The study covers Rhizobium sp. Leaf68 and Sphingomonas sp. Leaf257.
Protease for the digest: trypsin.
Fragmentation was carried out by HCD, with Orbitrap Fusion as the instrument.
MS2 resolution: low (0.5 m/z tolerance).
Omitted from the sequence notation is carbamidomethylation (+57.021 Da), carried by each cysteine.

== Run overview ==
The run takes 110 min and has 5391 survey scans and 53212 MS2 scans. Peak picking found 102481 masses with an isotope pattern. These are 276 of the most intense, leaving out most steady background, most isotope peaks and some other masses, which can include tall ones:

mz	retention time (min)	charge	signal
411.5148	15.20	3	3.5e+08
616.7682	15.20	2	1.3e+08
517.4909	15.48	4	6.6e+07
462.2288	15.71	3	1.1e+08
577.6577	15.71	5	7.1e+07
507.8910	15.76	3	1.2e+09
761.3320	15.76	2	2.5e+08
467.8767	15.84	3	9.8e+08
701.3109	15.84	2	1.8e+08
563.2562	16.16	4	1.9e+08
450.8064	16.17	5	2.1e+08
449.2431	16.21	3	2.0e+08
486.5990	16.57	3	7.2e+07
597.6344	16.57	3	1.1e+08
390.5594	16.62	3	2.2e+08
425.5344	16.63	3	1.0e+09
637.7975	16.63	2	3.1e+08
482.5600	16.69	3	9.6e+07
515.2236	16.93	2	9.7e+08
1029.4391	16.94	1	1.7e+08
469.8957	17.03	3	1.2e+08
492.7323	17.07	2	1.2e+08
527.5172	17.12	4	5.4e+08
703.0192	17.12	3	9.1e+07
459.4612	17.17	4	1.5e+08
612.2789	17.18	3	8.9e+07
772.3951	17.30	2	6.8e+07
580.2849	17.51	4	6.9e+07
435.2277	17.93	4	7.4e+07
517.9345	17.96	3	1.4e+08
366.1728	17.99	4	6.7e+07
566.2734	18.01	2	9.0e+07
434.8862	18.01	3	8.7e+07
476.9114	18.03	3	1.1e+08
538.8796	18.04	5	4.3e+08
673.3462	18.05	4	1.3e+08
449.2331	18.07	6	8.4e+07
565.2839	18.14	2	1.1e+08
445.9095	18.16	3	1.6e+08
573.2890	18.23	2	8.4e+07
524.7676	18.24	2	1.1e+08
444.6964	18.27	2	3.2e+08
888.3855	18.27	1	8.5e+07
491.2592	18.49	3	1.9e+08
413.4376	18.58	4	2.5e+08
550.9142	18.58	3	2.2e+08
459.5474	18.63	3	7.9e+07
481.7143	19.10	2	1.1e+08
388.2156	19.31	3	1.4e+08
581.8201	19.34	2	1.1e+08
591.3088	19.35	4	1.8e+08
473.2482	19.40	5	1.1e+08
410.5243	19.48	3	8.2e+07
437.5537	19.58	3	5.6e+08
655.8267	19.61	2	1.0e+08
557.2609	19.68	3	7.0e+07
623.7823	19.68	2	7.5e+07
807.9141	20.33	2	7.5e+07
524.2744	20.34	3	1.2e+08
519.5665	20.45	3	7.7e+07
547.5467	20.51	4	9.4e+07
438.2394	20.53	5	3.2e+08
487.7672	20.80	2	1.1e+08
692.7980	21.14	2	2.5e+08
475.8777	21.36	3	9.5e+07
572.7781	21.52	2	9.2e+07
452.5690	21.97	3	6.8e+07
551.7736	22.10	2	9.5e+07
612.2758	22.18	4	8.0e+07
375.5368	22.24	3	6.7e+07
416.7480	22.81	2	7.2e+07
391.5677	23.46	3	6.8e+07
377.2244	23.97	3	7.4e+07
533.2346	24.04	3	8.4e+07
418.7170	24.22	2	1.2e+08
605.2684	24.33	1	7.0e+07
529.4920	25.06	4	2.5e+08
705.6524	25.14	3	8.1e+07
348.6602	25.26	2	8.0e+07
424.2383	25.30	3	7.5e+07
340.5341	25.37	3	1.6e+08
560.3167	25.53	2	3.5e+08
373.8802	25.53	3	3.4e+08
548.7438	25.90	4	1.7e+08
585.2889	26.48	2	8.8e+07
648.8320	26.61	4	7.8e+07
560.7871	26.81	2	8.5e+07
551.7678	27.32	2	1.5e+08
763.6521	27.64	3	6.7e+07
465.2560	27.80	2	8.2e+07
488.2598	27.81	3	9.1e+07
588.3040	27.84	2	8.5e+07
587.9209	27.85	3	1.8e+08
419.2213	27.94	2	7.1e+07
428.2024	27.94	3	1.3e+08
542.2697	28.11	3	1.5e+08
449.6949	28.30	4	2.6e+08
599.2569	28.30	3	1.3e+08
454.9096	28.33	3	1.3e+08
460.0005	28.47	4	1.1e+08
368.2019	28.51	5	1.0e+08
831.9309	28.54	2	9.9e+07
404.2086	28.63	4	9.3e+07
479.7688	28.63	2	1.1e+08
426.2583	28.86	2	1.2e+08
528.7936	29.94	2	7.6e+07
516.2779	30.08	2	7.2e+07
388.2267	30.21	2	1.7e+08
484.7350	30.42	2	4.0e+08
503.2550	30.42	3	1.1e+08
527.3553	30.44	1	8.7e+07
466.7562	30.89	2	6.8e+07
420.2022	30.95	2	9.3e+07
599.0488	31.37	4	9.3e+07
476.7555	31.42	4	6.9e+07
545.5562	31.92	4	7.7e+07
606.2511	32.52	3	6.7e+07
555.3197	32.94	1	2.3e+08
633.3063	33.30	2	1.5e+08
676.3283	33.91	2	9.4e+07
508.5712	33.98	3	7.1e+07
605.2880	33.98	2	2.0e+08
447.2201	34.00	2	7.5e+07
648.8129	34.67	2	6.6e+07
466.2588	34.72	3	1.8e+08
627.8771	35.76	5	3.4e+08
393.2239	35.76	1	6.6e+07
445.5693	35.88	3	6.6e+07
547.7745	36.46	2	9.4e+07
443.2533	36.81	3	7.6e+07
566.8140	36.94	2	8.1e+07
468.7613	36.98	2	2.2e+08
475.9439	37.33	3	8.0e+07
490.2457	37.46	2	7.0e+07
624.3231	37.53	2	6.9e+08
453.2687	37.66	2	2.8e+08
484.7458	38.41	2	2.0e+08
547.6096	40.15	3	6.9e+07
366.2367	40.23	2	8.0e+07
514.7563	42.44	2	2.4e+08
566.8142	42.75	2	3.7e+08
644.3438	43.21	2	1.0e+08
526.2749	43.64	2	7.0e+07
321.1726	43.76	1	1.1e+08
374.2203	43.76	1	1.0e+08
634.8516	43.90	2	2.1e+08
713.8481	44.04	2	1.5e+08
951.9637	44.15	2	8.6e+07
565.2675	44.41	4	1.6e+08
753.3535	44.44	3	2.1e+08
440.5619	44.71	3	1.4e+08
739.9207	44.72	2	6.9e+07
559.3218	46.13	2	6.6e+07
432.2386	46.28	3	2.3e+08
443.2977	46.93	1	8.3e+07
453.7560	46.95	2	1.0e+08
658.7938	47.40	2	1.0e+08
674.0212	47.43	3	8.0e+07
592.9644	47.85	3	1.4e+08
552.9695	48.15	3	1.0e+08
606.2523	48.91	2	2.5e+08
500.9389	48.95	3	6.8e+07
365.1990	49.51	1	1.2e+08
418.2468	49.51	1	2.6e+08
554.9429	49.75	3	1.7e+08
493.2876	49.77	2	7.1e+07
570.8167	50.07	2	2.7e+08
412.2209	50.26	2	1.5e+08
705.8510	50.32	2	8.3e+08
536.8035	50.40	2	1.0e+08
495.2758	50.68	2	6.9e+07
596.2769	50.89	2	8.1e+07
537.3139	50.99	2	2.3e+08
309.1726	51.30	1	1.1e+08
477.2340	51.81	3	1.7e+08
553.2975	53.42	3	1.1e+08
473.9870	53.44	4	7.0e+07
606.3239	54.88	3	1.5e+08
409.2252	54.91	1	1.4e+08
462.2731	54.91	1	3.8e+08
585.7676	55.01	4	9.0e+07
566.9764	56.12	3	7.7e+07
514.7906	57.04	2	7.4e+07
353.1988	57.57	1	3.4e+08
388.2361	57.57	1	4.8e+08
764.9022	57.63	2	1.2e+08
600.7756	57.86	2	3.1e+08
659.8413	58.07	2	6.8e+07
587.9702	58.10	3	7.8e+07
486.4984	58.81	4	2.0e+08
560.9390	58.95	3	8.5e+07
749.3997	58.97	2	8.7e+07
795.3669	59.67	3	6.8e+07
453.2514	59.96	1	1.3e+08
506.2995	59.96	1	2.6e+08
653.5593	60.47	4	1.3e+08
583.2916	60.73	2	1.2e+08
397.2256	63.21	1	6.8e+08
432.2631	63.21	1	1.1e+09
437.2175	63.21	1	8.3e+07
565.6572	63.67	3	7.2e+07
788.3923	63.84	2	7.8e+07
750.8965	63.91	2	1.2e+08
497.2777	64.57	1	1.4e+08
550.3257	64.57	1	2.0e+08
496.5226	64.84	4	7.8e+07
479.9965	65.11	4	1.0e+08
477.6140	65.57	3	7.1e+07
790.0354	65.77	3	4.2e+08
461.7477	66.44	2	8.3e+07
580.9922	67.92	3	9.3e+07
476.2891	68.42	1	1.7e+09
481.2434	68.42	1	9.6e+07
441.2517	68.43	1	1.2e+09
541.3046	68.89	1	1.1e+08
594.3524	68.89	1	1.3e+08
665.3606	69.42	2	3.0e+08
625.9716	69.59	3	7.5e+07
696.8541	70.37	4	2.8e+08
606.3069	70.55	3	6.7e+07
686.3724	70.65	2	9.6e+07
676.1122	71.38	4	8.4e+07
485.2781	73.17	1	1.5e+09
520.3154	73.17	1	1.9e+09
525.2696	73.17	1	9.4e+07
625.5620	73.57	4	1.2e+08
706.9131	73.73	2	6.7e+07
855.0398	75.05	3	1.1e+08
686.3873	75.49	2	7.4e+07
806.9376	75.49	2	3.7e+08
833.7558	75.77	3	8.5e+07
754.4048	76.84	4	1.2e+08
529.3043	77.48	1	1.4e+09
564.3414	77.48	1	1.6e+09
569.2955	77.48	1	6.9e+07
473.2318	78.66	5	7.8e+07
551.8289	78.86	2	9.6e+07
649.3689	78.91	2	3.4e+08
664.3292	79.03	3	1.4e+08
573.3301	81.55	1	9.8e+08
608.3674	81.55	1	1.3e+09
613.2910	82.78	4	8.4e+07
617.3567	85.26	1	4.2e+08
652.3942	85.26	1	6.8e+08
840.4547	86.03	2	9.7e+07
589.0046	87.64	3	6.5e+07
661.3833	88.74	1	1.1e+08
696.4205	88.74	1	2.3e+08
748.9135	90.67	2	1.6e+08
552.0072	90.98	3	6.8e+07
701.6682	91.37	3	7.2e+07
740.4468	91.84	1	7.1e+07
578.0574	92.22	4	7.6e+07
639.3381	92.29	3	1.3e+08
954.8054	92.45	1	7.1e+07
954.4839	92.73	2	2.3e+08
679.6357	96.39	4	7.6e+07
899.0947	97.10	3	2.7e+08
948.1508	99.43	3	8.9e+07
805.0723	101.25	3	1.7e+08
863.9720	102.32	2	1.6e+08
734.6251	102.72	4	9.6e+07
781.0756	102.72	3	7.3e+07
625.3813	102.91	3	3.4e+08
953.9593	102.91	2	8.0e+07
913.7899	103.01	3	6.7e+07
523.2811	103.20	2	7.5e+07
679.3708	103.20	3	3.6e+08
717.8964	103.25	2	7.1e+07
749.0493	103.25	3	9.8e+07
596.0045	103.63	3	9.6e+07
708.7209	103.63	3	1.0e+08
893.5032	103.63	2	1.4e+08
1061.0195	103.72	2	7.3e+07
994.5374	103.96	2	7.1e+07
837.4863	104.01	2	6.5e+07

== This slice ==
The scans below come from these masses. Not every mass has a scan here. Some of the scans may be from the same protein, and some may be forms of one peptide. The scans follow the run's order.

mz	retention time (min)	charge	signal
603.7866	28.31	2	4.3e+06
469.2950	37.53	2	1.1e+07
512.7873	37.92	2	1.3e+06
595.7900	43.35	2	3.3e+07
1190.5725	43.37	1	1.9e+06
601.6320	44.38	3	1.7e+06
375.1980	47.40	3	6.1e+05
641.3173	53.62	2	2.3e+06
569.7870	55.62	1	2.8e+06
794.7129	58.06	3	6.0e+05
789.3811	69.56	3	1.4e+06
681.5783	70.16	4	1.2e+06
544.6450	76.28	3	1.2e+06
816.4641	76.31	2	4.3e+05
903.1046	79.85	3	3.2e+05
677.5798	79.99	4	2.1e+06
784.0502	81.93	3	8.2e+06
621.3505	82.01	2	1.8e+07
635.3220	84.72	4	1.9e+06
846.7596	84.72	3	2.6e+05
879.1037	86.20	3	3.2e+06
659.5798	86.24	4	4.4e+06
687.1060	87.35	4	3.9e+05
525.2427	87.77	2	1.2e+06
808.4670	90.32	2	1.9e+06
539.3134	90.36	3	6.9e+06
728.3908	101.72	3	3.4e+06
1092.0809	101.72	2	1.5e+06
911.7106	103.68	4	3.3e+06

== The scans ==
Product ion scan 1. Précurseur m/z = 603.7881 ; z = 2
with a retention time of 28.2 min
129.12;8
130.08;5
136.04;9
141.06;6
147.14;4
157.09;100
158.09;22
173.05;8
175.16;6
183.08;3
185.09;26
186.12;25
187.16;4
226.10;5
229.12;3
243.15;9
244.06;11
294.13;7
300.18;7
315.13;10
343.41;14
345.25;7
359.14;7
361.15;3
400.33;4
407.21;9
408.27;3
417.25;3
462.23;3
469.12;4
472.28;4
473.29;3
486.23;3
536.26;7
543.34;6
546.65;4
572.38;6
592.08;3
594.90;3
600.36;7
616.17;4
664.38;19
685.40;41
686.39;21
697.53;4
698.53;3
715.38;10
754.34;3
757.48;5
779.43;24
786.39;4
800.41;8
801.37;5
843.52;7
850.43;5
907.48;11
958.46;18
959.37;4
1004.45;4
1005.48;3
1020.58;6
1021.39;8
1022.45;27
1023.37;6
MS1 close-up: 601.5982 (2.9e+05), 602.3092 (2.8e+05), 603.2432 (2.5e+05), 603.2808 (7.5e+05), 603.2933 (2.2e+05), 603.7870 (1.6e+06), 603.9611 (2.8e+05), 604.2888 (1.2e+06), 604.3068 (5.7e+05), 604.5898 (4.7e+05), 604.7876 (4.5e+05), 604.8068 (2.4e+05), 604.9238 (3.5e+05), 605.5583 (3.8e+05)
Peptide: AIDGADGAELM(+15.99)K, probability 99%
Source protein: Acetyltransferase component of pyruvate dehydrogenase complex (HKX05_07760, A0A7Y7UP57, Sphingomonas sanguinis)
Peak assignments:
  147.14 y1
  294.13 y2
  407.21 y3
  536.26 y4
  664.38 y6
  779.43 y7
  850.43 y8
  907.48 y9
  1022.45 y10
  185.09 b2
  300.18 b3
  543.34 b6
  600.36 b7
  800.41 b9
  129.12 y1-18
  1004.45 y10-18
  157.09 a2
  400.33 a5
  594.90 precursor-18^2
  408.27 y3 M+1
  801.37 b9 M+1
  1023.37 y10 M+1

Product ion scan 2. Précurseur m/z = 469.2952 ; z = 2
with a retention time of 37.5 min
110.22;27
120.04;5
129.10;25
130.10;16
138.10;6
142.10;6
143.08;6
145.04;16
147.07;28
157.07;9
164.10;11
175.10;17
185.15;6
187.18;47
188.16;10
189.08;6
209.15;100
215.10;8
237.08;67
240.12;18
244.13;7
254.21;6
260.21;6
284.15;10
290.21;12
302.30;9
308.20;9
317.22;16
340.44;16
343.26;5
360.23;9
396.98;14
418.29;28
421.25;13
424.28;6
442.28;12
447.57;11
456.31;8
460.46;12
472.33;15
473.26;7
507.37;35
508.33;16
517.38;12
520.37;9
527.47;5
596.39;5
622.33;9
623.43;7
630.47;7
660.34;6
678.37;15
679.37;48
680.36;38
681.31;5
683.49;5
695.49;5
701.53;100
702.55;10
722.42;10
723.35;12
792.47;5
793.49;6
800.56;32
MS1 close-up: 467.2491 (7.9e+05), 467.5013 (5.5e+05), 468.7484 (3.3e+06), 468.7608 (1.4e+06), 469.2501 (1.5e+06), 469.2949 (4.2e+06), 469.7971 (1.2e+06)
Peptide: HVALVTGLK, probability 99%
Source protein: SDR family oxidoreductase (N4G62_12670, A0ABU5LSG5, Sphingomonas sanguinis)
Peak assignments:
  147.07 y1
  260.21 y2
  317.22 y3
  418.29 y4
  517.38 y5
  630.47 y6
  701.53 y7
  800.56 y8
  237.08 b2
  308.20 b3
  421.25 b4
  520.37 b5
  678.37 b7
  129.10 y1-18
  683.49 y7-18
  290.21 b3-18
  660.34 b7-18
  209.15 a2
  460.46 precursor-18^2
  702.55 y7 M+1

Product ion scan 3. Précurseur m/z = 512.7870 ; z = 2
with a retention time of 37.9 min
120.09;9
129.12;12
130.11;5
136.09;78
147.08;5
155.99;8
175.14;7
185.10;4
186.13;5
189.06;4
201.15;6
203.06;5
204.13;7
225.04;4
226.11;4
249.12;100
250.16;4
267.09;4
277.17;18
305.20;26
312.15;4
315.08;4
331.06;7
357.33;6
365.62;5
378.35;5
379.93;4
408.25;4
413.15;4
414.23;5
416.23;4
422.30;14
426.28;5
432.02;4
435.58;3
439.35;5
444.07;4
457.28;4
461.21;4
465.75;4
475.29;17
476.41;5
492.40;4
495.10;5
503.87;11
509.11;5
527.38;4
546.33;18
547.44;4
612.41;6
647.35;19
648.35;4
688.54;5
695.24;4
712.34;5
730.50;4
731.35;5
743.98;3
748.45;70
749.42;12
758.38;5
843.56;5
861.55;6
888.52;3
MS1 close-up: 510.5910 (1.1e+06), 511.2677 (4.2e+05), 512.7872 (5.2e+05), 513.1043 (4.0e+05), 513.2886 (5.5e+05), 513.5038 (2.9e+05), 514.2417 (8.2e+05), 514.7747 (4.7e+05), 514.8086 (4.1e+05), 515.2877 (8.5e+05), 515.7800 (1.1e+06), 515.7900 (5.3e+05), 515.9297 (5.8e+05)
Peptide: YLTTAGITGK, probability 99%
Source protein: Peptidase M48 (NS258_01590, A0A147JCU5, Sphingomonas sanguinis)
Peak assignments:
  147.08 y1
  204.13 y2
  305.20 y3
  475.29 y5
  546.33 y6
  647.35 y7
  748.45 y8
  861.55 y9
  277.17 b2
  378.35 b3
  129.12 y1-18
  186.13 y2-18
  457.28 y5-18
  730.50 y8-18
  843.56 y9-18
  422.30 y9-18^2
  461.21 b4-18
  249.12 a2
  503.87 precursor-18^2
  476.41 y5 M+1
  547.44 y6 M+1
  648.35 y7 M+1
  749.42 y8 M+1

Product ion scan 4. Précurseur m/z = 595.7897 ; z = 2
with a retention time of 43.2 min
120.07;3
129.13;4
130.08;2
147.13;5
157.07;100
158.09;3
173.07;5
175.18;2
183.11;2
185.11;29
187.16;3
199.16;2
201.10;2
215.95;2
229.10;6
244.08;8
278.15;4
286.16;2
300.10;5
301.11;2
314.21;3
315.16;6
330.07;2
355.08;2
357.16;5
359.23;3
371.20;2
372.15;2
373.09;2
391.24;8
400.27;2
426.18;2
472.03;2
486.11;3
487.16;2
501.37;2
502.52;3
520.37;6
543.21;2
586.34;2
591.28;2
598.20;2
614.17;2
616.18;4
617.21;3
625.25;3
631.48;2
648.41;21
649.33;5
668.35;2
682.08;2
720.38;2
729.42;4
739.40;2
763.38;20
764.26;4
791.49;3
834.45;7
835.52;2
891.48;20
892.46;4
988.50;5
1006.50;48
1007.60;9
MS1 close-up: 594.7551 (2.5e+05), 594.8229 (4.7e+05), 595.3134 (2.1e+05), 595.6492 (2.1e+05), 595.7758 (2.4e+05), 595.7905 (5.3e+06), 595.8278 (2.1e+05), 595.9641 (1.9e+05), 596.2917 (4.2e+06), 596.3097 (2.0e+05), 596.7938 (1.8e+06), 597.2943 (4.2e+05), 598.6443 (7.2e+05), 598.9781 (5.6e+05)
Relative to scan 1, the neutral mass is about 16.00 Da lighter. Recurring here: scan 1's b2, b3, b6 and y1. Moved by the same mass: scan 1's y2 to 278.15, y3 to 391.24, y4 to 520.37, y6 to 648.41, y7 to 763.38.
Peptide: AIDGADGAELMK, probability 99%
Source protein: Acetyltransferase component of pyruvate dehydrogenase complex (HKX05_07760, A0A7Y7UP57, Sphingomonas sanguinis)
Peak assignments:
  147.13 y1
  278.15 y2
  391.24 y3
  520.37 y4
  591.28 y5
  648.41 y6
  763.38 y7
  834.45 y8
  891.48 y9
  1006.50 y10
  185.11 b2
  300.10 b3
  357.16 b4
  543.21 b6
  129.13 y1-18
  988.50 y10-18
  157.07 a2
  649.33 y6 M+1
  764.26 y7 M+1
  835.52 y8 M+1
  892.46 y9 M+1
  1007.60 y10 M+1

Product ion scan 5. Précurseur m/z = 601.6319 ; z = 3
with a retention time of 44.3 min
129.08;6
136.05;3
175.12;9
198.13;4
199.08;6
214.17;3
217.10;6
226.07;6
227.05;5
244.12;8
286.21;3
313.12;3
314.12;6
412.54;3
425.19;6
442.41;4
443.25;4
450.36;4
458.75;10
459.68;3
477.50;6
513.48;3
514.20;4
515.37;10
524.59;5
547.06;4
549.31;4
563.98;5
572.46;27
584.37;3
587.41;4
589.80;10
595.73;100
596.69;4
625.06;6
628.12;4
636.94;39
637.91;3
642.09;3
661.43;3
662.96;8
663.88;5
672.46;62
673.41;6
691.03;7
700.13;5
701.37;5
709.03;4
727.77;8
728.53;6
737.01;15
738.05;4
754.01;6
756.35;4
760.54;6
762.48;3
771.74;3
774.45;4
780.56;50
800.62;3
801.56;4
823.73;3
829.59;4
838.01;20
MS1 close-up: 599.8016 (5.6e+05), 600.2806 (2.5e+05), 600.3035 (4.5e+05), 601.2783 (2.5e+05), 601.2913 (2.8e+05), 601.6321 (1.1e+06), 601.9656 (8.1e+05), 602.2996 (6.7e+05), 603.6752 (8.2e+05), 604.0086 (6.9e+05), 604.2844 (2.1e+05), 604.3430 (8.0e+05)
Peptide: QDSEAENIRVNAAMVR, probability 99%
Source protein: SDR family oxidoreductase (N4G62_12670, A0ABU5LSG5, Sphingomonas sanguinis)
Peak assignments:
  175.12 y1
  661.43 y6
  760.54 y7
  458.75 y8^2
  515.37 y9^2
  572.46 y10^2
  636.94 y11^2
  672.46 y12^2
  737.01 y13^2
  780.56 y14^2
  838.01 y15^2
  244.12 b2
  727.77 y13-18^2
  313.12 b3-18
  595.73 precursor-18^3

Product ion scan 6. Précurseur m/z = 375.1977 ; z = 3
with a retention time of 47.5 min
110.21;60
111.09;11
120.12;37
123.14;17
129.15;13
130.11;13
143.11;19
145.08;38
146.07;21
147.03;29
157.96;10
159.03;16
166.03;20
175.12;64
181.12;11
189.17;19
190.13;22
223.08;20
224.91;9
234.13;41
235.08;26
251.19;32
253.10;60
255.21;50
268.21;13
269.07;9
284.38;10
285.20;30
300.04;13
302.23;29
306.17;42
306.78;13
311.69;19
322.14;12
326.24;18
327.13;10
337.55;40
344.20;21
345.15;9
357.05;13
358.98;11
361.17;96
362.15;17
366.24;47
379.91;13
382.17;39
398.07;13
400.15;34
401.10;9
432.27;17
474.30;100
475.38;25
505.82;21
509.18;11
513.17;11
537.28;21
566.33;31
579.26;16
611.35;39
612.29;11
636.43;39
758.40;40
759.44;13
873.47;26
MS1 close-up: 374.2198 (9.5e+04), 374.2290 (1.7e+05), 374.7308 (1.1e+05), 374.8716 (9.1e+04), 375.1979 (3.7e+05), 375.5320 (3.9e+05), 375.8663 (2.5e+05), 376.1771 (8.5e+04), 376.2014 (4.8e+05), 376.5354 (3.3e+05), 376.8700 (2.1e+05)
Peptide: IHDFHIWR, probability 99%
Source protein: Cation transporter (NS258_08115, A0A147J9G1, Sphingomonas sanguinis)
Peak assignments:
  175.12 y1
  361.17 y2
  181.12 y2^2
  474.30 y3
  611.35 y4
  306.17 y4^2
  758.40 y5
  379.91 y5^2
  873.47 y6
  505.82 y7^2
  337.55 y7^3
  251.19 b2
  366.24 b3
  513.17 b4
  382.17 b6^2
  255.21 b6^3
  344.20 y2-17
  223.08 a2
  110.21 imm H
  120.12 imm F
  159.03 imm W
  362.15 y2 M+1
  612.29 y4 M+1
  759.44 y5 M+1

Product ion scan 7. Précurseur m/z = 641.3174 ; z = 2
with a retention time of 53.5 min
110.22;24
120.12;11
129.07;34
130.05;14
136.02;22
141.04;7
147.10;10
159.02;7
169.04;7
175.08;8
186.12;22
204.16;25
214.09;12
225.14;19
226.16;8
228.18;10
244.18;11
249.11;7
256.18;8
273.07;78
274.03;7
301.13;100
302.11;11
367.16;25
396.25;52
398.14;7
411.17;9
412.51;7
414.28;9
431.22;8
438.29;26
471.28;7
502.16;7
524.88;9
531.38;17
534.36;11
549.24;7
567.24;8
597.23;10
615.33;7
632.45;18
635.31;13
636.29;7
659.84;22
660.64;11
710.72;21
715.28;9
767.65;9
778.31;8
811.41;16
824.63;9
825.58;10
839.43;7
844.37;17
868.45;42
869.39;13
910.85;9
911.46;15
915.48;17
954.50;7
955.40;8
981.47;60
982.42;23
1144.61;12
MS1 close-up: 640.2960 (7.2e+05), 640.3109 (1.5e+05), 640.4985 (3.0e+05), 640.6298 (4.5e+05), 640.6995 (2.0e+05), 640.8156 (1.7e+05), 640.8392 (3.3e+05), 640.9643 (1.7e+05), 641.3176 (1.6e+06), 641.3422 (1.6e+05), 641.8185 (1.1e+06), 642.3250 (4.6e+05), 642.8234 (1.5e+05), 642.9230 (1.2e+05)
Peptide: HYLGPFEAYGK, probability 99%
Source protein: SDR family oxidoreductase (N4G62_12670, A0ABU5LSG5, Sphingomonas sanguinis)
Peak assignments:
  147.10 y1
  204.16 y2
  367.16 y3
  438.29 y4
  567.24 y5
  811.41 y7
  868.45 y8
  981.47 y9
  1144.61 y10
  301.13 b2
  414.28 b3
  471.28 b4
  715.28 b6
  844.37 b7
  915.48 b8
  129.07 y1-18
  186.12 y2-18
  549.24 y5-18
  396.25 b3-18
  273.07 a2
  632.45 precursor-18^2
  120.12 imm F
  136.02 imm Y
  869.39 y8 M+1
  982.42 y9 M+1

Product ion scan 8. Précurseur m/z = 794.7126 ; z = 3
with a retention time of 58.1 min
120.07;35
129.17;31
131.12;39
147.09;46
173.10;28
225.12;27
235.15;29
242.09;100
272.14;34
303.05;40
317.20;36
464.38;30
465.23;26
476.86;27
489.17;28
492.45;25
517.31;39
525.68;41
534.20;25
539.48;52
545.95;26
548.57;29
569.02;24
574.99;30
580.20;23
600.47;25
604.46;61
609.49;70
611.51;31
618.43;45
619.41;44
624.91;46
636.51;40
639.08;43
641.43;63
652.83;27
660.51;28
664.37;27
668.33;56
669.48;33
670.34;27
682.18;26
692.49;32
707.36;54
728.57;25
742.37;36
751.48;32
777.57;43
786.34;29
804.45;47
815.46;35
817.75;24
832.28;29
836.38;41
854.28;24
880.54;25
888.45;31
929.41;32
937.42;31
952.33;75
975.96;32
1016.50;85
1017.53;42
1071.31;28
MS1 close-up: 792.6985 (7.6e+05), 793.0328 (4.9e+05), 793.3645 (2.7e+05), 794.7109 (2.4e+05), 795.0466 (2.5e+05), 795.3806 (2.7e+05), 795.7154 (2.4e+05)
Peptide: LQPHEFQGGTASISNM(+15.99)GM(+15.99)FGIK, probability 99%
Source protein: Acetyltransferase component of pyruvate dehydrogenase complex (HKX05_07760, A0A7Y7UP57, Sphingomonas sanguinis)
Peak assignments:
  147.09 y1
  317.20 y3
  464.38 y4
  668.33 y6
  815.46 y7
  929.41 y8
  1016.50 y9
  682.18 y19^3
  1071.31 y20^2
  242.09 b2
  937.42 b8
  548.57 b10^2
  225.12 b2-17
  880.54 b7 or y17-18^2
  120.07 imm F
  1017.53 y9 M+1

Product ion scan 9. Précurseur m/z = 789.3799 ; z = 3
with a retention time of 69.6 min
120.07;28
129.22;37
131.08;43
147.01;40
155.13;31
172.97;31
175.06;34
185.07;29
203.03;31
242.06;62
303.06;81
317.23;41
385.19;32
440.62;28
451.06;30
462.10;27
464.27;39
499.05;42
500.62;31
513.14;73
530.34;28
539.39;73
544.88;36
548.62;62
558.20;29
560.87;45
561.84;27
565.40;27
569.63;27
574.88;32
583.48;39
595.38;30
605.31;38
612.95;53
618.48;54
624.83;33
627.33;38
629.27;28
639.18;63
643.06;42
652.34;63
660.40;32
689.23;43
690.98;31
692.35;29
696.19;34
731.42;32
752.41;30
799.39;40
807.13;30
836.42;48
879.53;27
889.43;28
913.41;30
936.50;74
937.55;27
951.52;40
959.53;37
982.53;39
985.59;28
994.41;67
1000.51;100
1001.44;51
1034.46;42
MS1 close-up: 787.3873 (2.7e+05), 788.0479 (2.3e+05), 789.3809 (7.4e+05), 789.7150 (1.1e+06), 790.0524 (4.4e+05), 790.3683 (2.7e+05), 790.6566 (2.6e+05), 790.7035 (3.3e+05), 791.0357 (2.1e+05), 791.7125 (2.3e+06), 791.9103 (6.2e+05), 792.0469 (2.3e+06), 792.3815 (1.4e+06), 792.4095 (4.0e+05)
Compared with scan 8, this peptide measures about 16.00 Da lighter. The peaks in common include scan 8's b2, y1, y3 and y4. Moved by the same mass: scan 8's y6 to 652.34, y7 to 799.39, y8 to 913.41, y9 to 1000.51.
Peptide: LQPHEFQGGTASISNM(+15.99)GMFGIK, probability 95%
Source protein: Acetyltransferase component of pyruvate dehydrogenase complex (HKX05_07760, A0A7Y7UP57, Sphingomonas sanguinis)
Peak assignments:
  147.01 y1
  317.23 y3
  464.27 y4
  595.38 y5
  652.34 y6
  799.39 y7
  913.41 y8
  1000.51 y9
  242.06 b2
  605.31 b5
  752.41 b6
  440.62 b7^2
  994.41 b9
  627.33 b12^2
  120.07 imm F
  1001.44 y9 M+1

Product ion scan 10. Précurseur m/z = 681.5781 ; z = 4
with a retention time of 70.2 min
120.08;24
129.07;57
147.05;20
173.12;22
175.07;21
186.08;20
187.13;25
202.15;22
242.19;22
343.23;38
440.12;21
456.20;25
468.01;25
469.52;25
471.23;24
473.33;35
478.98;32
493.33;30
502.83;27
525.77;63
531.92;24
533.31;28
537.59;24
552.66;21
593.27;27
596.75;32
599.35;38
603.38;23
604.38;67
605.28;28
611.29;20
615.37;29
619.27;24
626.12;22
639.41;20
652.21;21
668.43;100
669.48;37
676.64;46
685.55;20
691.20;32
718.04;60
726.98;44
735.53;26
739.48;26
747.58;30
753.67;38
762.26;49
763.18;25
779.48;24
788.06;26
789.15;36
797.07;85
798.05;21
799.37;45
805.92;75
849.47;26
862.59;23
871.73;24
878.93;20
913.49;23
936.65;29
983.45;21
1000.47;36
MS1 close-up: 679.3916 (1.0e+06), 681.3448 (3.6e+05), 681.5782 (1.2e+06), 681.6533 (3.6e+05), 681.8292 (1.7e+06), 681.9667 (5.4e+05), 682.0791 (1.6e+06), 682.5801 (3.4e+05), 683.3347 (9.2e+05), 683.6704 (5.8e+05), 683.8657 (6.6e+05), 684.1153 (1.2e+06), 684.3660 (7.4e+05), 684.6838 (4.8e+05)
Against scan 9, this peptide measures about 357.17 Da heavier. Shared peaks include that scan's y1, y7, y8 and y9. Moved by the same mass, divided by the ion's charge: scan 9's b2 to 599.35 (b5 here), b7^2 to 619.27 (b10^2 here), b12^2 to 805.92 (b15^2 here).
Peptide: DNKLQPHEFQGGTASISNMGM(+15.99)FGIK, probability 95%
Source protein: Acetyltransferase component of pyruvate dehydrogenase complex (HKX05_07760, A0A7Y7UP57, Sphingomonas sanguinis)
Peak assignments:
  147.05 y1
  611.29 y5
  668.43 y6
  799.37 y7
  913.49 y8
  1000.47 y9
  471.23 b4
  599.35 b5
  619.27 b10^2
  676.64 b12^2
  726.98 b13^2
  762.26 b14^2
  805.92 b15^2
  862.59 b16^2
  604.38 b17^3
  129.07 y1-18
  242.19 y2-18
  593.27 y5-18
  983.45 y9-17
  718.04 b13-18^2
  202.15 a2
  120.08 imm F
  669.48 y6 M+1

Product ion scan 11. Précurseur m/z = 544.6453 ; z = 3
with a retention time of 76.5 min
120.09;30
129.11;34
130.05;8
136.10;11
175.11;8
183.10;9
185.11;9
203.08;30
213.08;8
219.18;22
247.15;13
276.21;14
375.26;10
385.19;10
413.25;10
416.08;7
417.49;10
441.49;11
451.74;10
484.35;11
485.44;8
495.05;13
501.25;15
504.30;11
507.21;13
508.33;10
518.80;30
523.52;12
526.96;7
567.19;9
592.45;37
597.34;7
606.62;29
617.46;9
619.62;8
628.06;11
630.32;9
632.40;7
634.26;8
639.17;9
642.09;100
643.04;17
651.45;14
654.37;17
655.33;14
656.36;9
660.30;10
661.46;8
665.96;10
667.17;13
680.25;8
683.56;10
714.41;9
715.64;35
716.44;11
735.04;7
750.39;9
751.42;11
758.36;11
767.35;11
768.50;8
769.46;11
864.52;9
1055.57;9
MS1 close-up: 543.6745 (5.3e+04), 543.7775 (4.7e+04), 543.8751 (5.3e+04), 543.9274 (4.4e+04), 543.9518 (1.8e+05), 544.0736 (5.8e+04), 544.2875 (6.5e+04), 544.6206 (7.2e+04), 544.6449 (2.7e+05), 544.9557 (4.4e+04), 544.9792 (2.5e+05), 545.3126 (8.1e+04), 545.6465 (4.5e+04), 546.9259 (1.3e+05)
Peptide: VFKELVERPLAM(+15.99)LA, probability 99%
Source protein: Acetyltransferase component of pyruvate dehydrogenase complex (HKX05_07760, A0A7Y7UP57, Sphingomonas sanguinis)
Peak assignments:
  203.08 y2
  767.35 y13^2
  247.15 b2
  375.26 b3
  504.30 b4
  617.46 b5
  501.25 b8^2
  606.62 b10^2
  642.09 b11^2
  715.64 b12^2
  185.11 y2-18
  597.34 b10-18^2
  219.18 a2
  120.09 imm F

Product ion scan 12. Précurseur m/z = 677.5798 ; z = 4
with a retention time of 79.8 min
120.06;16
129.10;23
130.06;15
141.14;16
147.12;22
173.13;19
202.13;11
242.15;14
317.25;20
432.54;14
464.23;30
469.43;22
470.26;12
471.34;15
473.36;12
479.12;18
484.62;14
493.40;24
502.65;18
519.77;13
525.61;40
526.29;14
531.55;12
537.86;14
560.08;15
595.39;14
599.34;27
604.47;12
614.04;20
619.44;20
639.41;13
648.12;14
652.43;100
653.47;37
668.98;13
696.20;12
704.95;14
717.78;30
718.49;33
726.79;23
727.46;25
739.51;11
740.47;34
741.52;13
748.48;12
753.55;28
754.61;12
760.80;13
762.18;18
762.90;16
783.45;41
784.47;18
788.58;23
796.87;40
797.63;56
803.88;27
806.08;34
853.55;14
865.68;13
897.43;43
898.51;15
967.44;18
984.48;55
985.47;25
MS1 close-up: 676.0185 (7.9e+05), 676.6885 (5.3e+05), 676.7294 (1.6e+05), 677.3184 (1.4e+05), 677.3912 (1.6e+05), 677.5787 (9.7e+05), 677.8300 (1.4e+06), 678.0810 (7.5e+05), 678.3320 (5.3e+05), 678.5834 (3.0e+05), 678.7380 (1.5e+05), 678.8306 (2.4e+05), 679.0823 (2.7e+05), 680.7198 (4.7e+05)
Relative to scan 10, this peptide measures about 15.99 Da lighter. The peaks in common include scan 10's b4, b5, b15^2 and y1. Moved by the same mass: that scan's y5 to 595.39, y6 to 652.43, y7 to 783.45, y8 to 897.43, y9 to 984.48.
Peptide: DNKLQPHEFQGGTASISNMGMFGIK, probability 99%
Source protein: Acetyltransferase component of pyruvate dehydrogenase complex (HKX05_07760, A0A7Y7UP57, Sphingomonas sanguinis)
Peak assignments:
  147.12 y1
  317.25 y3
  464.23 y4
  595.39 y5
  652.43 y6
  783.45 y7
  897.43 y8
  984.48 y9
  471.34 b4
  599.34 b5
  648.12 b11^2
  806.08 b15^2
  129.10 y1-18
  242.15 y2-18
  967.44 y9-17
  753.55 b14-18^2
  796.87 b15-18^2
  853.55 b16-18^2
  202.13 a2
  619.44 b10^2 or y12-18^2
  726.79 b13^2 or y15-18^2
  120.06 imm F
  653.47 y6 M+1
  784.47 y7 M+1
  898.51 y8 M+1
  985.47 y9 M+1

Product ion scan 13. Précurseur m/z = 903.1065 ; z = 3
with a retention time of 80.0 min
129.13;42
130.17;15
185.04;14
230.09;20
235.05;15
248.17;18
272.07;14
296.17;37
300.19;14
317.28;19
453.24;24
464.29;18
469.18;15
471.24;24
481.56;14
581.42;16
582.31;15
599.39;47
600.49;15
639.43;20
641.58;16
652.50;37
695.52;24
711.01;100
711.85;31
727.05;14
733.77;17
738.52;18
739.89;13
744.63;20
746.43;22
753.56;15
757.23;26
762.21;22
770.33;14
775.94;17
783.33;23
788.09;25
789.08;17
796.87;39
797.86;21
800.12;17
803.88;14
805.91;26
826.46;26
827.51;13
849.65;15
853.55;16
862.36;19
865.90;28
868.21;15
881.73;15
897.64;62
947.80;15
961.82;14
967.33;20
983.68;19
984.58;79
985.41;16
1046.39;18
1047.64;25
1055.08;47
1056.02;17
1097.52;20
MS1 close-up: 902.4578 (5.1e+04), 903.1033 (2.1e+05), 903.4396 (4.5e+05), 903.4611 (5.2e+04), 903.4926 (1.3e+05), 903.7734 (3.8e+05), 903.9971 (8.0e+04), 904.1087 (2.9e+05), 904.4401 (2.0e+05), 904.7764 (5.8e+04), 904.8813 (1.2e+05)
Same neutral mass as scan 12, at another charge and at about the same time. The peaks in common include scan 12's b5, b15^2, y3, y4, y6, y7, y8 and y9.
Peptide: DNKLQPHEFQGGTASISNMGMFGIK, probability 99%
Source protein: Acetyltransferase component of pyruvate dehydrogenase complex (HKX05_07760, A0A7Y7UP57, Sphingomonas sanguinis)
Peak assignments:
  317.28 y3
  464.29 y4
  652.50 y6
  783.33 y7
  897.64 y8
  984.58 y9
  1097.52 y10
  800.12 y16^2
  1055.08 y20^2
  230.09 b2
  471.24 b4
  599.39 b5
  805.91 b15^2
  862.36 b16^2
  129.13 y1-18
  453.24 b4-18
  581.42 b5-18
  753.56 b14-18^2
  796.87 b15-18^2
  300.19 b5^2 or y3-17
  727.05 b13^2 or y15-18^2
  600.49 b5 M+1
  985.41 y9 M+1

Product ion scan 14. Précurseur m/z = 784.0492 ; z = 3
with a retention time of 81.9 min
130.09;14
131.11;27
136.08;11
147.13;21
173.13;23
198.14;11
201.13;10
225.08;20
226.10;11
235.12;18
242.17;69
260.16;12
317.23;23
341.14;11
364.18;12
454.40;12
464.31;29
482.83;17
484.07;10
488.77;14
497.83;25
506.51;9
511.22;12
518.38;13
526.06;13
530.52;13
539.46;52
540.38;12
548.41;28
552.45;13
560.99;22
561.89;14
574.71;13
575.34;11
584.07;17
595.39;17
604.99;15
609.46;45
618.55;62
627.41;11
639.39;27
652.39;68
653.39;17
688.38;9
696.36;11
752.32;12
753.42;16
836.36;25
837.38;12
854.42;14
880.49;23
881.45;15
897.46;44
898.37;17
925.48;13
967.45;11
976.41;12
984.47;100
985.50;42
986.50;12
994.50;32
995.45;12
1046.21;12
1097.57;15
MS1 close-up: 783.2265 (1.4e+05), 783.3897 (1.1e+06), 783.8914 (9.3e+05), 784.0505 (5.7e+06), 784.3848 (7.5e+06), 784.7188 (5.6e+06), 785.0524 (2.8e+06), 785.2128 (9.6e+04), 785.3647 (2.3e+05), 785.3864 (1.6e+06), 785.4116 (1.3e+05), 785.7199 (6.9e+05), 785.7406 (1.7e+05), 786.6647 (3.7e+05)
Against scan 9, the neutral mass is about 15.99 Da lighter. Shared peaks include scan 9's b6, b9, b12^2, y1, y3, y4, y5 and y6. Shifted by that mass: that scan's y8 to 897.46, y9 to 984.47.
Peptide: LQPHEFQGGTASISNMGMFGIK, probability 99%
Source protein: Acetyltransferase component of pyruvate dehydrogenase complex (HKX05_07760, A0A7Y7UP57, Sphingomonas sanguinis)
Peak assignments:
  147.13 y1
  260.16 y2
  317.23 y3
  464.31 y4
  595.39 y5
  652.39 y6
  897.46 y8
  984.47 y9
  1097.57 y10
  242.17 b2
  752.32 b6
  880.49 b7
  994.50 b9
  497.83 b9^2
  548.41 b10^2
  627.41 b12^2
  130.09 y1-17
  967.45 y9-17
  618.55 b12-18^2
  584.07 b11^2 or y11-18^2
  1046.21 b20^2 or y20-18^2
  653.39 y6 M+1
  881.45 b7 M+1
  898.37 y8 M+1
  985.50 y9 M+1
  995.45 b9 M+1

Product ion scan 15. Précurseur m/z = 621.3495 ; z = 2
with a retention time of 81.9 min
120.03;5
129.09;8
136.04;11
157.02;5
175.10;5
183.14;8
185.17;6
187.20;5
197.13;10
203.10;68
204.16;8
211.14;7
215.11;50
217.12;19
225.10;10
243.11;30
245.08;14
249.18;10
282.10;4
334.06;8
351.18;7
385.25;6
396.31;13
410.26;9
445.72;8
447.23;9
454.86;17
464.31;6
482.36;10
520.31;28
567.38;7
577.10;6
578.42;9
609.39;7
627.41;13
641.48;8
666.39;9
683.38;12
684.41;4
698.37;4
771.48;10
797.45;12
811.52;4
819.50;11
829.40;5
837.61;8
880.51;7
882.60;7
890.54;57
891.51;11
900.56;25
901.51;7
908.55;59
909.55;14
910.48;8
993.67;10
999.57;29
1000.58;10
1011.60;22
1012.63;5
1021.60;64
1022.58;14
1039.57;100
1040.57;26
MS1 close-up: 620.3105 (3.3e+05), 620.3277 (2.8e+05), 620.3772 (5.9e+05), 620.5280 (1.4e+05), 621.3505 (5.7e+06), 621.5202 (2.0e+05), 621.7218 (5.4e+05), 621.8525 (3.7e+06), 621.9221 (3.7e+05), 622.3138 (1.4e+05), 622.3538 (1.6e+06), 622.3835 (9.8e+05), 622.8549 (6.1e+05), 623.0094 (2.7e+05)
Peptide: ELVERPLAMLA, probability 99%
Source protein: Acetyltransferase component of pyruvate dehydrogenase complex (HKX05_07760, A0A7Y7UP57, Sphingomonas sanguinis)
Peak assignments:
  203.10 y2
  334.06 y3
  771.48 y7
  900.56 y8
  999.57 y9
  243.11 b2
  627.41 b5
  837.61 b7
  908.55 b8
  454.86 b8^2
  1039.57 b9
  520.31 b9^2
  185.17 y2-18
  882.60 y8-18
  225.10 b2-18
  609.39 b5-18
  819.50 b7-18
  890.54 b8-18
  1021.60 b9-18
  215.11 a2
  880.51 a8
  1011.60 a9
  901.51 y8 M+1
  909.55 b8 M+1
  1000.58 y9 M+1
  1040.57 b9 M+1

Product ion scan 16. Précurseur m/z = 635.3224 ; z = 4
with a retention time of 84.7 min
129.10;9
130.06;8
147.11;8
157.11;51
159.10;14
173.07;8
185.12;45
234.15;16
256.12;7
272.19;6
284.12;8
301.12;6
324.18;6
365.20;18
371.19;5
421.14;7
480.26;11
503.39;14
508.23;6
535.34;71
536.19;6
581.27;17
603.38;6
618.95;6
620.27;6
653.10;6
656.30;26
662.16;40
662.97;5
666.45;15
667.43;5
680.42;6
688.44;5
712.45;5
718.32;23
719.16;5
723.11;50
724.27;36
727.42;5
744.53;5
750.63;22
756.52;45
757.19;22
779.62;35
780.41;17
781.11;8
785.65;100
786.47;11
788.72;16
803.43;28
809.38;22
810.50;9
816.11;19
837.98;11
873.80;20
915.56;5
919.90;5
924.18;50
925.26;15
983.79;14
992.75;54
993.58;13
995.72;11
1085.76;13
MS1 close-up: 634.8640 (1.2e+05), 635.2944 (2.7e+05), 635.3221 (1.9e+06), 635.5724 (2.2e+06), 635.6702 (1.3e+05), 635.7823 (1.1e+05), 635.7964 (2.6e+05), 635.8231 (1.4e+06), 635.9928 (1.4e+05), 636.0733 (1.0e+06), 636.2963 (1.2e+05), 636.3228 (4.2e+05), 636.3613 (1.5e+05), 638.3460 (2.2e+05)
Peptide: LASPWHTDADLGRPIEVVTDMSK, probability 99%
Source protein: SDR family oxidoreductase (N4G62_12670, A0ABU5LSG5, Sphingomonas sanguinis)
Peak assignments:
  147.11 y1
  234.15 y2
  365.20 y3
  480.26 y4
  581.27 y5
  680.42 y6
  666.45 y12^2
  723.11 y13^2
  873.80 y16^2
  924.18 y17^2
  992.75 y18^2
  662.16 y18^3
  1085.76 y19^2
  756.52 y20^3
  785.65 y21^3
  809.38 y22^3
  185.12 b2
  272.19 b3
  129.10 y1-18
  157.11 a2
  816.11 y15^2 or b15^2
  159.10 imm W

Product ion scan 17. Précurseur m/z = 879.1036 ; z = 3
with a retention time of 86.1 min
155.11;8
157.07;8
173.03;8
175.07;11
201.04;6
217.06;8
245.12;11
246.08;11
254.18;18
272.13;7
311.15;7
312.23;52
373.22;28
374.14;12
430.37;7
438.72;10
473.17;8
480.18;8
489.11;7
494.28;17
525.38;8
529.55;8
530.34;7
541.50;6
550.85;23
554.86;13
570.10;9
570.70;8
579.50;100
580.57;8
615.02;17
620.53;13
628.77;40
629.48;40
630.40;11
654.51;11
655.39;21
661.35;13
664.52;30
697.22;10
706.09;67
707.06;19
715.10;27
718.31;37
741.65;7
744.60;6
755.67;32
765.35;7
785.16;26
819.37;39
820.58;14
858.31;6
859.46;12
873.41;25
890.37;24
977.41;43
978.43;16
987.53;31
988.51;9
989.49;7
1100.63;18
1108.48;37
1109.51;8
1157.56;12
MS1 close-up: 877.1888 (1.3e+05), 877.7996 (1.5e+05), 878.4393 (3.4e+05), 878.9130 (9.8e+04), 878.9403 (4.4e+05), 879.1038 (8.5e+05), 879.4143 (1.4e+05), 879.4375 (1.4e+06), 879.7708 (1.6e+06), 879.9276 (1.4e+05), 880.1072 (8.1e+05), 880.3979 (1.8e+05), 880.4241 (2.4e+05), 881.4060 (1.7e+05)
Peptide: RPYIVDDQLGVATVMSATGSFDHR, probability 99%
Source protein: Acetyltransferase component of pyruvate dehydrogenase complex (HKX05_07760, A0A7Y7UP57, Sphingomonas sanguinis)
Peak assignments:
  175.07 y1
  312.23 y2
  661.35 y5
  718.31 y6
  819.37 y7
  890.37 y8
  977.41 y9
  1108.48 y10
  554.86 y10^2
  254.18 b2
  530.34 b4
  629.48 b5
  744.60 b6
  859.46 b7
  430.37 b7^2
  987.53 b8
  494.28 b8^2
  1100.63 b9
  550.85 b9^2
  1157.56 b10
  579.50 b10^2
  628.77 b11^2
  664.52 b12^2
  715.10 b13^2
  706.09 b13-18^2
  755.67 b14-18^2
  157.07 y1-18 or y2^2
  630.40 b5 M+1
  978.43 y9 M+1
  988.51 b8 M+1
  1109.51 y10 M+1

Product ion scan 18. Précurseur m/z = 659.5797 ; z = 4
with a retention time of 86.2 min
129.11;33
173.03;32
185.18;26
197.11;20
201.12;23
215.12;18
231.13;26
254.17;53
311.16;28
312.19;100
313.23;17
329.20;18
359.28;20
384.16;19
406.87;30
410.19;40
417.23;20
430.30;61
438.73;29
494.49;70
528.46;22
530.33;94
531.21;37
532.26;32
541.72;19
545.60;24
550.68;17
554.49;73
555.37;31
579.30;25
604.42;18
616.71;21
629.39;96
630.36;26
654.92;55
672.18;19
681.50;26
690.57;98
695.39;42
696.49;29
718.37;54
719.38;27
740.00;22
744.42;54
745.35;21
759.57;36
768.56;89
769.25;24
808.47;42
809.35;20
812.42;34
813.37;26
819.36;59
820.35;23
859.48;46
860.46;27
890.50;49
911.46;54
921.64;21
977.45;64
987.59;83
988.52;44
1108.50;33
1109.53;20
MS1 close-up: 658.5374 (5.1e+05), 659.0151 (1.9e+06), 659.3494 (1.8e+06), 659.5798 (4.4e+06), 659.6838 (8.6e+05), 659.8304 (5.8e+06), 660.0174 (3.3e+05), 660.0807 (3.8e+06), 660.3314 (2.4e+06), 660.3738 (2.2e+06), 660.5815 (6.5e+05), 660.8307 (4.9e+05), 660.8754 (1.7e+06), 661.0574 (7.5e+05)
The same neutral mass as scan 17, at another charge and at about the same time. Recurring here: scan 17's b8^2, b10^2, y2, y6, y7, y8, y9 and y10.
Peptide: RPYIVDDQLGVATVMSATGSFDHR, probability 99%
Source protein: Acetyltransferase component of pyruvate dehydrogenase complex (HKX05_07760, A0A7Y7UP57, Sphingomonas sanguinis)
Peak assignments:
  312.19 y2
  718.37 y6
  819.36 y7
  890.50 y8
  977.45 y9
  1108.50 y10
  604.42 y11^2
  654.92 y12^2
  690.57 y13^2
  740.00 y14^2
  768.56 y15^2
  254.17 b2
  417.23 b3
  530.33 b4
  629.39 b5
  744.42 b6
  859.48 b7
  430.30 b7^2
  987.59 b8
  494.49 b8^2
  579.30 b10^2
  681.50 y13-18^2
  129.11 a1
  410.19 y7^2 or y3-17
  550.68 y16^3 or b9^2
  531.21 b4 M+1
  630.36 b5 M+1
  719.38 y6 M+1
  745.35 b6 M+1
  820.35 y7 M+1
  860.46 b7 M+1
  988.52 b8 M+1
  1109.53 y10 M+1

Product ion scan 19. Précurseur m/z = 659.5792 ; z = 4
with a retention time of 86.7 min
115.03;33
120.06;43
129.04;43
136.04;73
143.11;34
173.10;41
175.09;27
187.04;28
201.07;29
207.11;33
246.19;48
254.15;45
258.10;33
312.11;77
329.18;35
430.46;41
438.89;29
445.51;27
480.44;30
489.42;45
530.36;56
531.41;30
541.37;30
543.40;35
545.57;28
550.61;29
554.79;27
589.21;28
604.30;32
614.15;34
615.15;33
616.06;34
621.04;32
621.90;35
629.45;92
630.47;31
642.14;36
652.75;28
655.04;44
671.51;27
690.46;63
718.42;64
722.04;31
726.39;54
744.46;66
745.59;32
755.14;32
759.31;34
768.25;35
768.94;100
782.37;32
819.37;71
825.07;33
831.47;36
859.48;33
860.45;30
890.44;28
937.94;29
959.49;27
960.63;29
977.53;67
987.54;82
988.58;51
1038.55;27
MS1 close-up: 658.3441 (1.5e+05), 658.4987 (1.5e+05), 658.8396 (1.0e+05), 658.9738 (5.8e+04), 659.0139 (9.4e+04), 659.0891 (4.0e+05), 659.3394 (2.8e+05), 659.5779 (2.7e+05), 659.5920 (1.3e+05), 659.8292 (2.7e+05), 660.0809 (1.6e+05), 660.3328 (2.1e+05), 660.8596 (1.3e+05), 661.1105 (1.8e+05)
The same neutral mass as scan 17, at another charge. The peaks in common include scan 17's b8, y1, y2, y6, y7, y8, y9 and y10^2.
Peptide: RPYIVDDQLGVATVMSATGSFDHR, probability 99%
Source protein: Acetyltransferase component of pyruvate dehydrogenase complex (HKX05_07760, A0A7Y7UP57, Sphingomonas sanguinis)
Peak assignments:
  175.09 y1
  312.11 y2
  718.42 y6
  819.37 y7
  890.44 y8
  977.53 y9
  554.79 y10^2
  655.04 y12^2
  690.46 y13^2
  825.07 y16^2
  254.15 b2
  530.36 b4
  629.45 b5
  744.46 b6
  859.48 b7
  430.46 b7^2
  987.54 b8
  726.39 b6-18
  550.61 y16^3 or b9^2
  937.94 y18-17^2 or y18-18^2
  959.49 y9-18 or b18^2
  120.06 imm F
  136.04 imm Y
  630.47 b5 M+1
  745.59 b6 M+1
  988.58 b8 M+1

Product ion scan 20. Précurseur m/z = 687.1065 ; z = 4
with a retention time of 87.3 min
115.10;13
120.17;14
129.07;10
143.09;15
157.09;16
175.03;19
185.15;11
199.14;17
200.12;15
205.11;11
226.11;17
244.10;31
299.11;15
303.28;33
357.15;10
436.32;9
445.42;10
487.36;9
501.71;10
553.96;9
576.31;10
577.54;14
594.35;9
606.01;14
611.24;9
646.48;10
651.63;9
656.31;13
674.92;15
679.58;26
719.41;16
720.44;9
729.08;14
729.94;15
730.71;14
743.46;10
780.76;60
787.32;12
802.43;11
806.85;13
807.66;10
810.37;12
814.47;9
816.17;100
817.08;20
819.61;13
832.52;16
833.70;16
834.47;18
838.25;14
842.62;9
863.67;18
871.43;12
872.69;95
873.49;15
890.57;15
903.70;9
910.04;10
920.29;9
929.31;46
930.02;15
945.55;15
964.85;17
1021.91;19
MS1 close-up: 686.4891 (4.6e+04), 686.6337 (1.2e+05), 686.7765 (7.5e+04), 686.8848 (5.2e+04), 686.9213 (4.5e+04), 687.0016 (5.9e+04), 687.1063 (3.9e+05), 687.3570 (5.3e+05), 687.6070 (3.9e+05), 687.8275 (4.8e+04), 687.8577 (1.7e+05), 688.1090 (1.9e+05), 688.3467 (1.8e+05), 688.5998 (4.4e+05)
Peptide: AATMGSGQNALIATTFGHALIATEDKR, probability 99%
Source protein: Peptidase M48 (NS258_01590, A0A147JCU5, Sphingomonas sanguinis)
Peak assignments:
  175.03 y1
  303.28 y2
  719.41 y6
  832.52 y7
  945.55 y8
  606.01 y11^2
  679.58 y12^2
  729.94 y13^2
  780.76 y14^2
  816.17 y15^2
  872.69 y16^2
  929.31 y17^2
  964.85 y18^2
  1021.91 y19^2
  143.09 b2
  244.10 b3
  576.31 b7
  157.09 y1-18
  814.47 y7-18
  226.11 b3-18
  357.15 b4-18
  871.43 b10-18
  115.10 a2
  120.17 imm F
  720.44 y6 M+1

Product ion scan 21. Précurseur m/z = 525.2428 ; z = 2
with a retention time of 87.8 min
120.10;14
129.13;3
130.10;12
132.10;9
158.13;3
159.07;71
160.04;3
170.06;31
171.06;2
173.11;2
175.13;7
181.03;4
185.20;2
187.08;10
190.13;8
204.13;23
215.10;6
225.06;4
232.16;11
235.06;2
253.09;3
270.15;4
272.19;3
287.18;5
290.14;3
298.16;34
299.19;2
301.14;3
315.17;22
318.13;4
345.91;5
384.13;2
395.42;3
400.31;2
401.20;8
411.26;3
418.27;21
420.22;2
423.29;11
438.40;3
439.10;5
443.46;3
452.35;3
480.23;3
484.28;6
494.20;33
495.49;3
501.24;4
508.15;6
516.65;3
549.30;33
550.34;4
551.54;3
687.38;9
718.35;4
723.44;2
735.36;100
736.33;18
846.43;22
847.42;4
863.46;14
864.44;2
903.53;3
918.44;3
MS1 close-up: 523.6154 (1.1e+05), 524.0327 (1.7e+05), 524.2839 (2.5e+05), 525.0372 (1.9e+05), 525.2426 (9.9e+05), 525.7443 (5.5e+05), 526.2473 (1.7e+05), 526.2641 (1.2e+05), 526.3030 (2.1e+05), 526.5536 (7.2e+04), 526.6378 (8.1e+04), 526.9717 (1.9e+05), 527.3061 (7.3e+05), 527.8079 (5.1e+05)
Peptide: WQWMWGR, probability 99%
Source protein: SDR family oxidoreductase (N4G62_12670, A0ABU5LSG5, Sphingomonas sanguinis)
Peak assignments:
  175.13 y1
  232.16 y2
  418.27 y3
  549.30 y4
  735.36 y5
  863.46 y6
  315.17 b2
  501.24 b3
  158.13 y1-17
  215.10 y2-17
  400.31 y3-18
  401.20 y3-17
  718.35 y5-17
  846.43 y6-17
  298.16 b2-17
  484.28 b3-17
  287.18 a2
  550.34 y4 M+1
  736.33 y5 M+1
  864.44 y6 M+1

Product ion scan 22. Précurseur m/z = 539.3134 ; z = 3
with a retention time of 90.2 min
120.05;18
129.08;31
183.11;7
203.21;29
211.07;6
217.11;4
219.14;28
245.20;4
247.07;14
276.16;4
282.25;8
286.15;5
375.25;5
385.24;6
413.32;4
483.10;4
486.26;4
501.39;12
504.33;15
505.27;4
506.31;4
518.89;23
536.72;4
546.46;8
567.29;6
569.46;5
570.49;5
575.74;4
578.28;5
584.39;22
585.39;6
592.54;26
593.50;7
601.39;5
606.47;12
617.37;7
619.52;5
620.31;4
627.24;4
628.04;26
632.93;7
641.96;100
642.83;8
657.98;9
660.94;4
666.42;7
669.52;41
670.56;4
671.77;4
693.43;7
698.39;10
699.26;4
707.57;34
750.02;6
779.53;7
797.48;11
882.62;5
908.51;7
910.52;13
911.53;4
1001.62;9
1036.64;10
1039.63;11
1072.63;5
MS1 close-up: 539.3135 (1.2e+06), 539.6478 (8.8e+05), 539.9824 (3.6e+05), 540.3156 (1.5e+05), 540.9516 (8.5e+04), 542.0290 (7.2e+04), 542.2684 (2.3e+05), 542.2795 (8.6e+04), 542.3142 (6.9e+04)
Against scan 11, this peptide measures about 16.00 Da lighter. The peaks in common include that scan's b2, b3, b4, b5, b8^2, b10^2, b11^2 and y2. Moved by the same mass, divided by the ion's charge: scan 11's b12^2 to 707.57.
Peptide: VFKELVERPLAMLA, probability 99%
Source protein: Acetyltransferase component of pyruvate dehydrogenase complex (HKX05_07760, A0A7Y7UP57, Sphingomonas sanguinis)
Peak assignments:
  203.21 y2
  247.07 b2
  375.25 b3
  504.33 b4
  617.37 b5
  1001.62 b8
  501.39 b8^2
  606.47 b10^2
  641.96 b11^2
  707.57 b12^2
  486.26 b4-18
  219.14 a2
  698.39 b6-18 or b12-18^2
  120.05 imm F
  505.27 b4 M+1

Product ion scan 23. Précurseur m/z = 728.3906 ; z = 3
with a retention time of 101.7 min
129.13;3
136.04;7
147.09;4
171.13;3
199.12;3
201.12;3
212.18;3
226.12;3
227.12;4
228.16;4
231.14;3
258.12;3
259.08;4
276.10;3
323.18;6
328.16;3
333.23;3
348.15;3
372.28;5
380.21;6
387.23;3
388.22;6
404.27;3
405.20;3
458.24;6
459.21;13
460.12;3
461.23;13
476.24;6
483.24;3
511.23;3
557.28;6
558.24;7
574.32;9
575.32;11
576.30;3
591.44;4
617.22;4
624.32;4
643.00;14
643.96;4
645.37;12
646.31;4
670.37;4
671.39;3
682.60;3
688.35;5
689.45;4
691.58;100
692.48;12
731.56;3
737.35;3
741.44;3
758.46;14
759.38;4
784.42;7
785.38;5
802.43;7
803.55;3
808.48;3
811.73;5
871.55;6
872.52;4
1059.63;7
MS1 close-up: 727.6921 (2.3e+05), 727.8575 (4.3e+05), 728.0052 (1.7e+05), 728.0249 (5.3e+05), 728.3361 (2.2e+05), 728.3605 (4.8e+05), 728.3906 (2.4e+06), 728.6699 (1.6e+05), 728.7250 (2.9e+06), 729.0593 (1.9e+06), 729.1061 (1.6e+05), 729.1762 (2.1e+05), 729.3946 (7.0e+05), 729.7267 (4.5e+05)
Peptide: QFEAVINPPQGMILAIGAGEK, probability 99%
Source protein: Acetyltransferase component of pyruvate dehydrogenase complex (HKX05_07760, A0A7Y7UP57, Sphingomonas sanguinis)
Peak assignments:
  147.09 y1
  333.23 y3
  404.27 y4
  461.23 y5
  574.32 y6
  645.37 y7
  758.46 y8
  871.55 y9
  1059.63 y11
  643.00 y13^2
  691.58 y14^2
  476.24 b4
  575.32 b5
  688.35 b6
  802.43 b7
  129.13 y1-18
  741.44 y8-17
  458.24 b4-18
  459.21 b4-17
  558.24 b5-17
  670.37 b6-18
  784.42 b7-18
  460.12 b4-17 M+1
  576.30 b5 M+1
  646.31 y7 M+1
  759.38 y8 M+1
  803.55 b7 M+1
  872.52 y9 M+1

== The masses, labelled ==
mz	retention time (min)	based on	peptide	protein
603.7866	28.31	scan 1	AIDGADGAELM(+15.99)K	Acetyltransferase component of pyruvate dehydrogenase complex (A0A7Y7UP57)
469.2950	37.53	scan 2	HVALVTGLK	SDR family oxidoreductase (A0ABU5LSG5)
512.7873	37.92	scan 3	YLTTAGITGK	Peptidase M48 (A0A147JCU5)
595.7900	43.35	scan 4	AIDGADGAELMK	Acetyltransferase component of pyruvate dehydrogenase complex (A0A7Y7UP57)
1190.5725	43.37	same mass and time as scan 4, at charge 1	AIDGADGAELMK	Acetyltransferase component of pyruvate dehydrogenase complex (A0A7Y7UP57)
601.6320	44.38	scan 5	QDSEAENIRVNAAMVR	SDR family oxidoreductase (A0ABU5LSG5)
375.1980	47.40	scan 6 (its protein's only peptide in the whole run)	IHDFHIWR	Cation transporter (A0A147J9G1) (rests on one peptide)
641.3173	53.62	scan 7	HYLGPFEAYGK	SDR family oxidoreductase (A0ABU5LSG5)
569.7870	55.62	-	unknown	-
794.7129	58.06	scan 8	LQPHEFQGGTASISNM(+15.99)GM(+15.99)FGIK	Acetyltransferase component of pyruvate dehydrogenase complex (A0A7Y7UP57)
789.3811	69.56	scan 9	LQPHEFQGGTASISNM(+15.99)GMFGIK	Acetyltransferase component of pyruvate dehydrogenase complex (A0A7Y7UP57)
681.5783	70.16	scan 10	DNKLQPHEFQGGTASISNMGM(+15.99)FGIK	Acetyltransferase component of pyruvate dehydrogenase complex (A0A7Y7UP57)
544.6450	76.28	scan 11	VFKELVERPLAM(+15.99)LA	Acetyltransferase component of pyruvate dehydrogenase complex (A0A7Y7UP57)
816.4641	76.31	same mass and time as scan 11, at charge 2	VFKELVERPLAM(+15.99)LA	Acetyltransferase component of pyruvate dehydrogenase complex (A0A7Y7UP57)
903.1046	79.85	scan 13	DNKLQPHEFQGGTASISNMGMFGIK	Acetyltransferase component of pyruvate dehydrogenase complex (A0A7Y7UP57)
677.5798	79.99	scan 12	DNKLQPHEFQGGTASISNMGMFGIK	Acetyltransferase component of pyruvate dehydrogenase complex (A0A7Y7UP57)
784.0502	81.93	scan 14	LQPHEFQGGTASISNMGMFGIK	Acetyltransferase component of pyruvate dehydrogenase complex (A0A7Y7UP57)
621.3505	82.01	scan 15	ELVERPLAMLA	Acetyltransferase component of pyruvate dehydrogenase complex (A0A7Y7UP57)
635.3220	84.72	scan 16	LASPWHTDADLGRPIEVVTDMSK	SDR family oxidoreductase (A0ABU5LSG5)
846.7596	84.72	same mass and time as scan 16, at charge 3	LASPWHTDADLGRPIEVVTDMSK	SDR family oxidoreductase (A0ABU5LSG5)
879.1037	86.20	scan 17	RPYIVDDQLGVATVMSATGSFDHR	Acetyltransferase component of pyruvate dehydrogenase complex (A0A7Y7UP57)
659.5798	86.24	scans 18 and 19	RPYIVDDQLGVATVMSATGSFDHR	Acetyltransferase component of pyruvate dehydrogenase complex (A0A7Y7UP57)
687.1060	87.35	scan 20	AATMGSGQNALIATTFGHALIATEDKR	Peptidase M48 (A0A147JCU5)
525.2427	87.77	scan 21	WQWMWGR	SDR family oxidoreductase (A0ABU5LSG5)
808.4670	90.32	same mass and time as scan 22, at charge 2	VFKELVERPLAMLA	Acetyltransferase component of pyruvate dehydrogenase complex (A0A7Y7UP57)
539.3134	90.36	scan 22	VFKELVERPLAMLA	Acetyltransferase component of pyruvate dehydrogenase complex (A0A7Y7UP57)
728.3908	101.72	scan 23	QFEAVINPPQGMILAIGAGEK	Acetyltransferase component of pyruvate dehydrogenase complex (A0A7Y7UP57)
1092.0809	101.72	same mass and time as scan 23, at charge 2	QFEAVINPPQGMILAIGAGEK	Acetyltransferase component of pyruvate dehydrogenase complex (A0A7Y7UP57)
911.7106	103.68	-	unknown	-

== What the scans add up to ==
- Scans 1, 4, 8, 9, 10, 11, 12, 13, 14, 15, 17, 18, 19, 22 and 23: 7 peptides of Acetyltransferase component of pyruvate dehydrogenase complex (HKX05_07760, A0A7Y7UP57, Sphingomonas sanguinis). These scans cover residues 351-446 of its 446 residues.
- Scans 2, 5, 7, 16 and 21: 5 peptides of SDR family oxidoreductase (N4G62_12670, A0ABU5LSG5, Sphingomonas sanguinis). These scans cover residues 75-90, 104-123, 248-254 and 301-323 of its 353 residues.
- Scans 3 and 20: 2 peptides of Peptidase M48 (NS258_01590, A0A147JCU5, Sphingomonas sanguinis). These scans cover residues 170-179 and 326-352 of its 448 residues.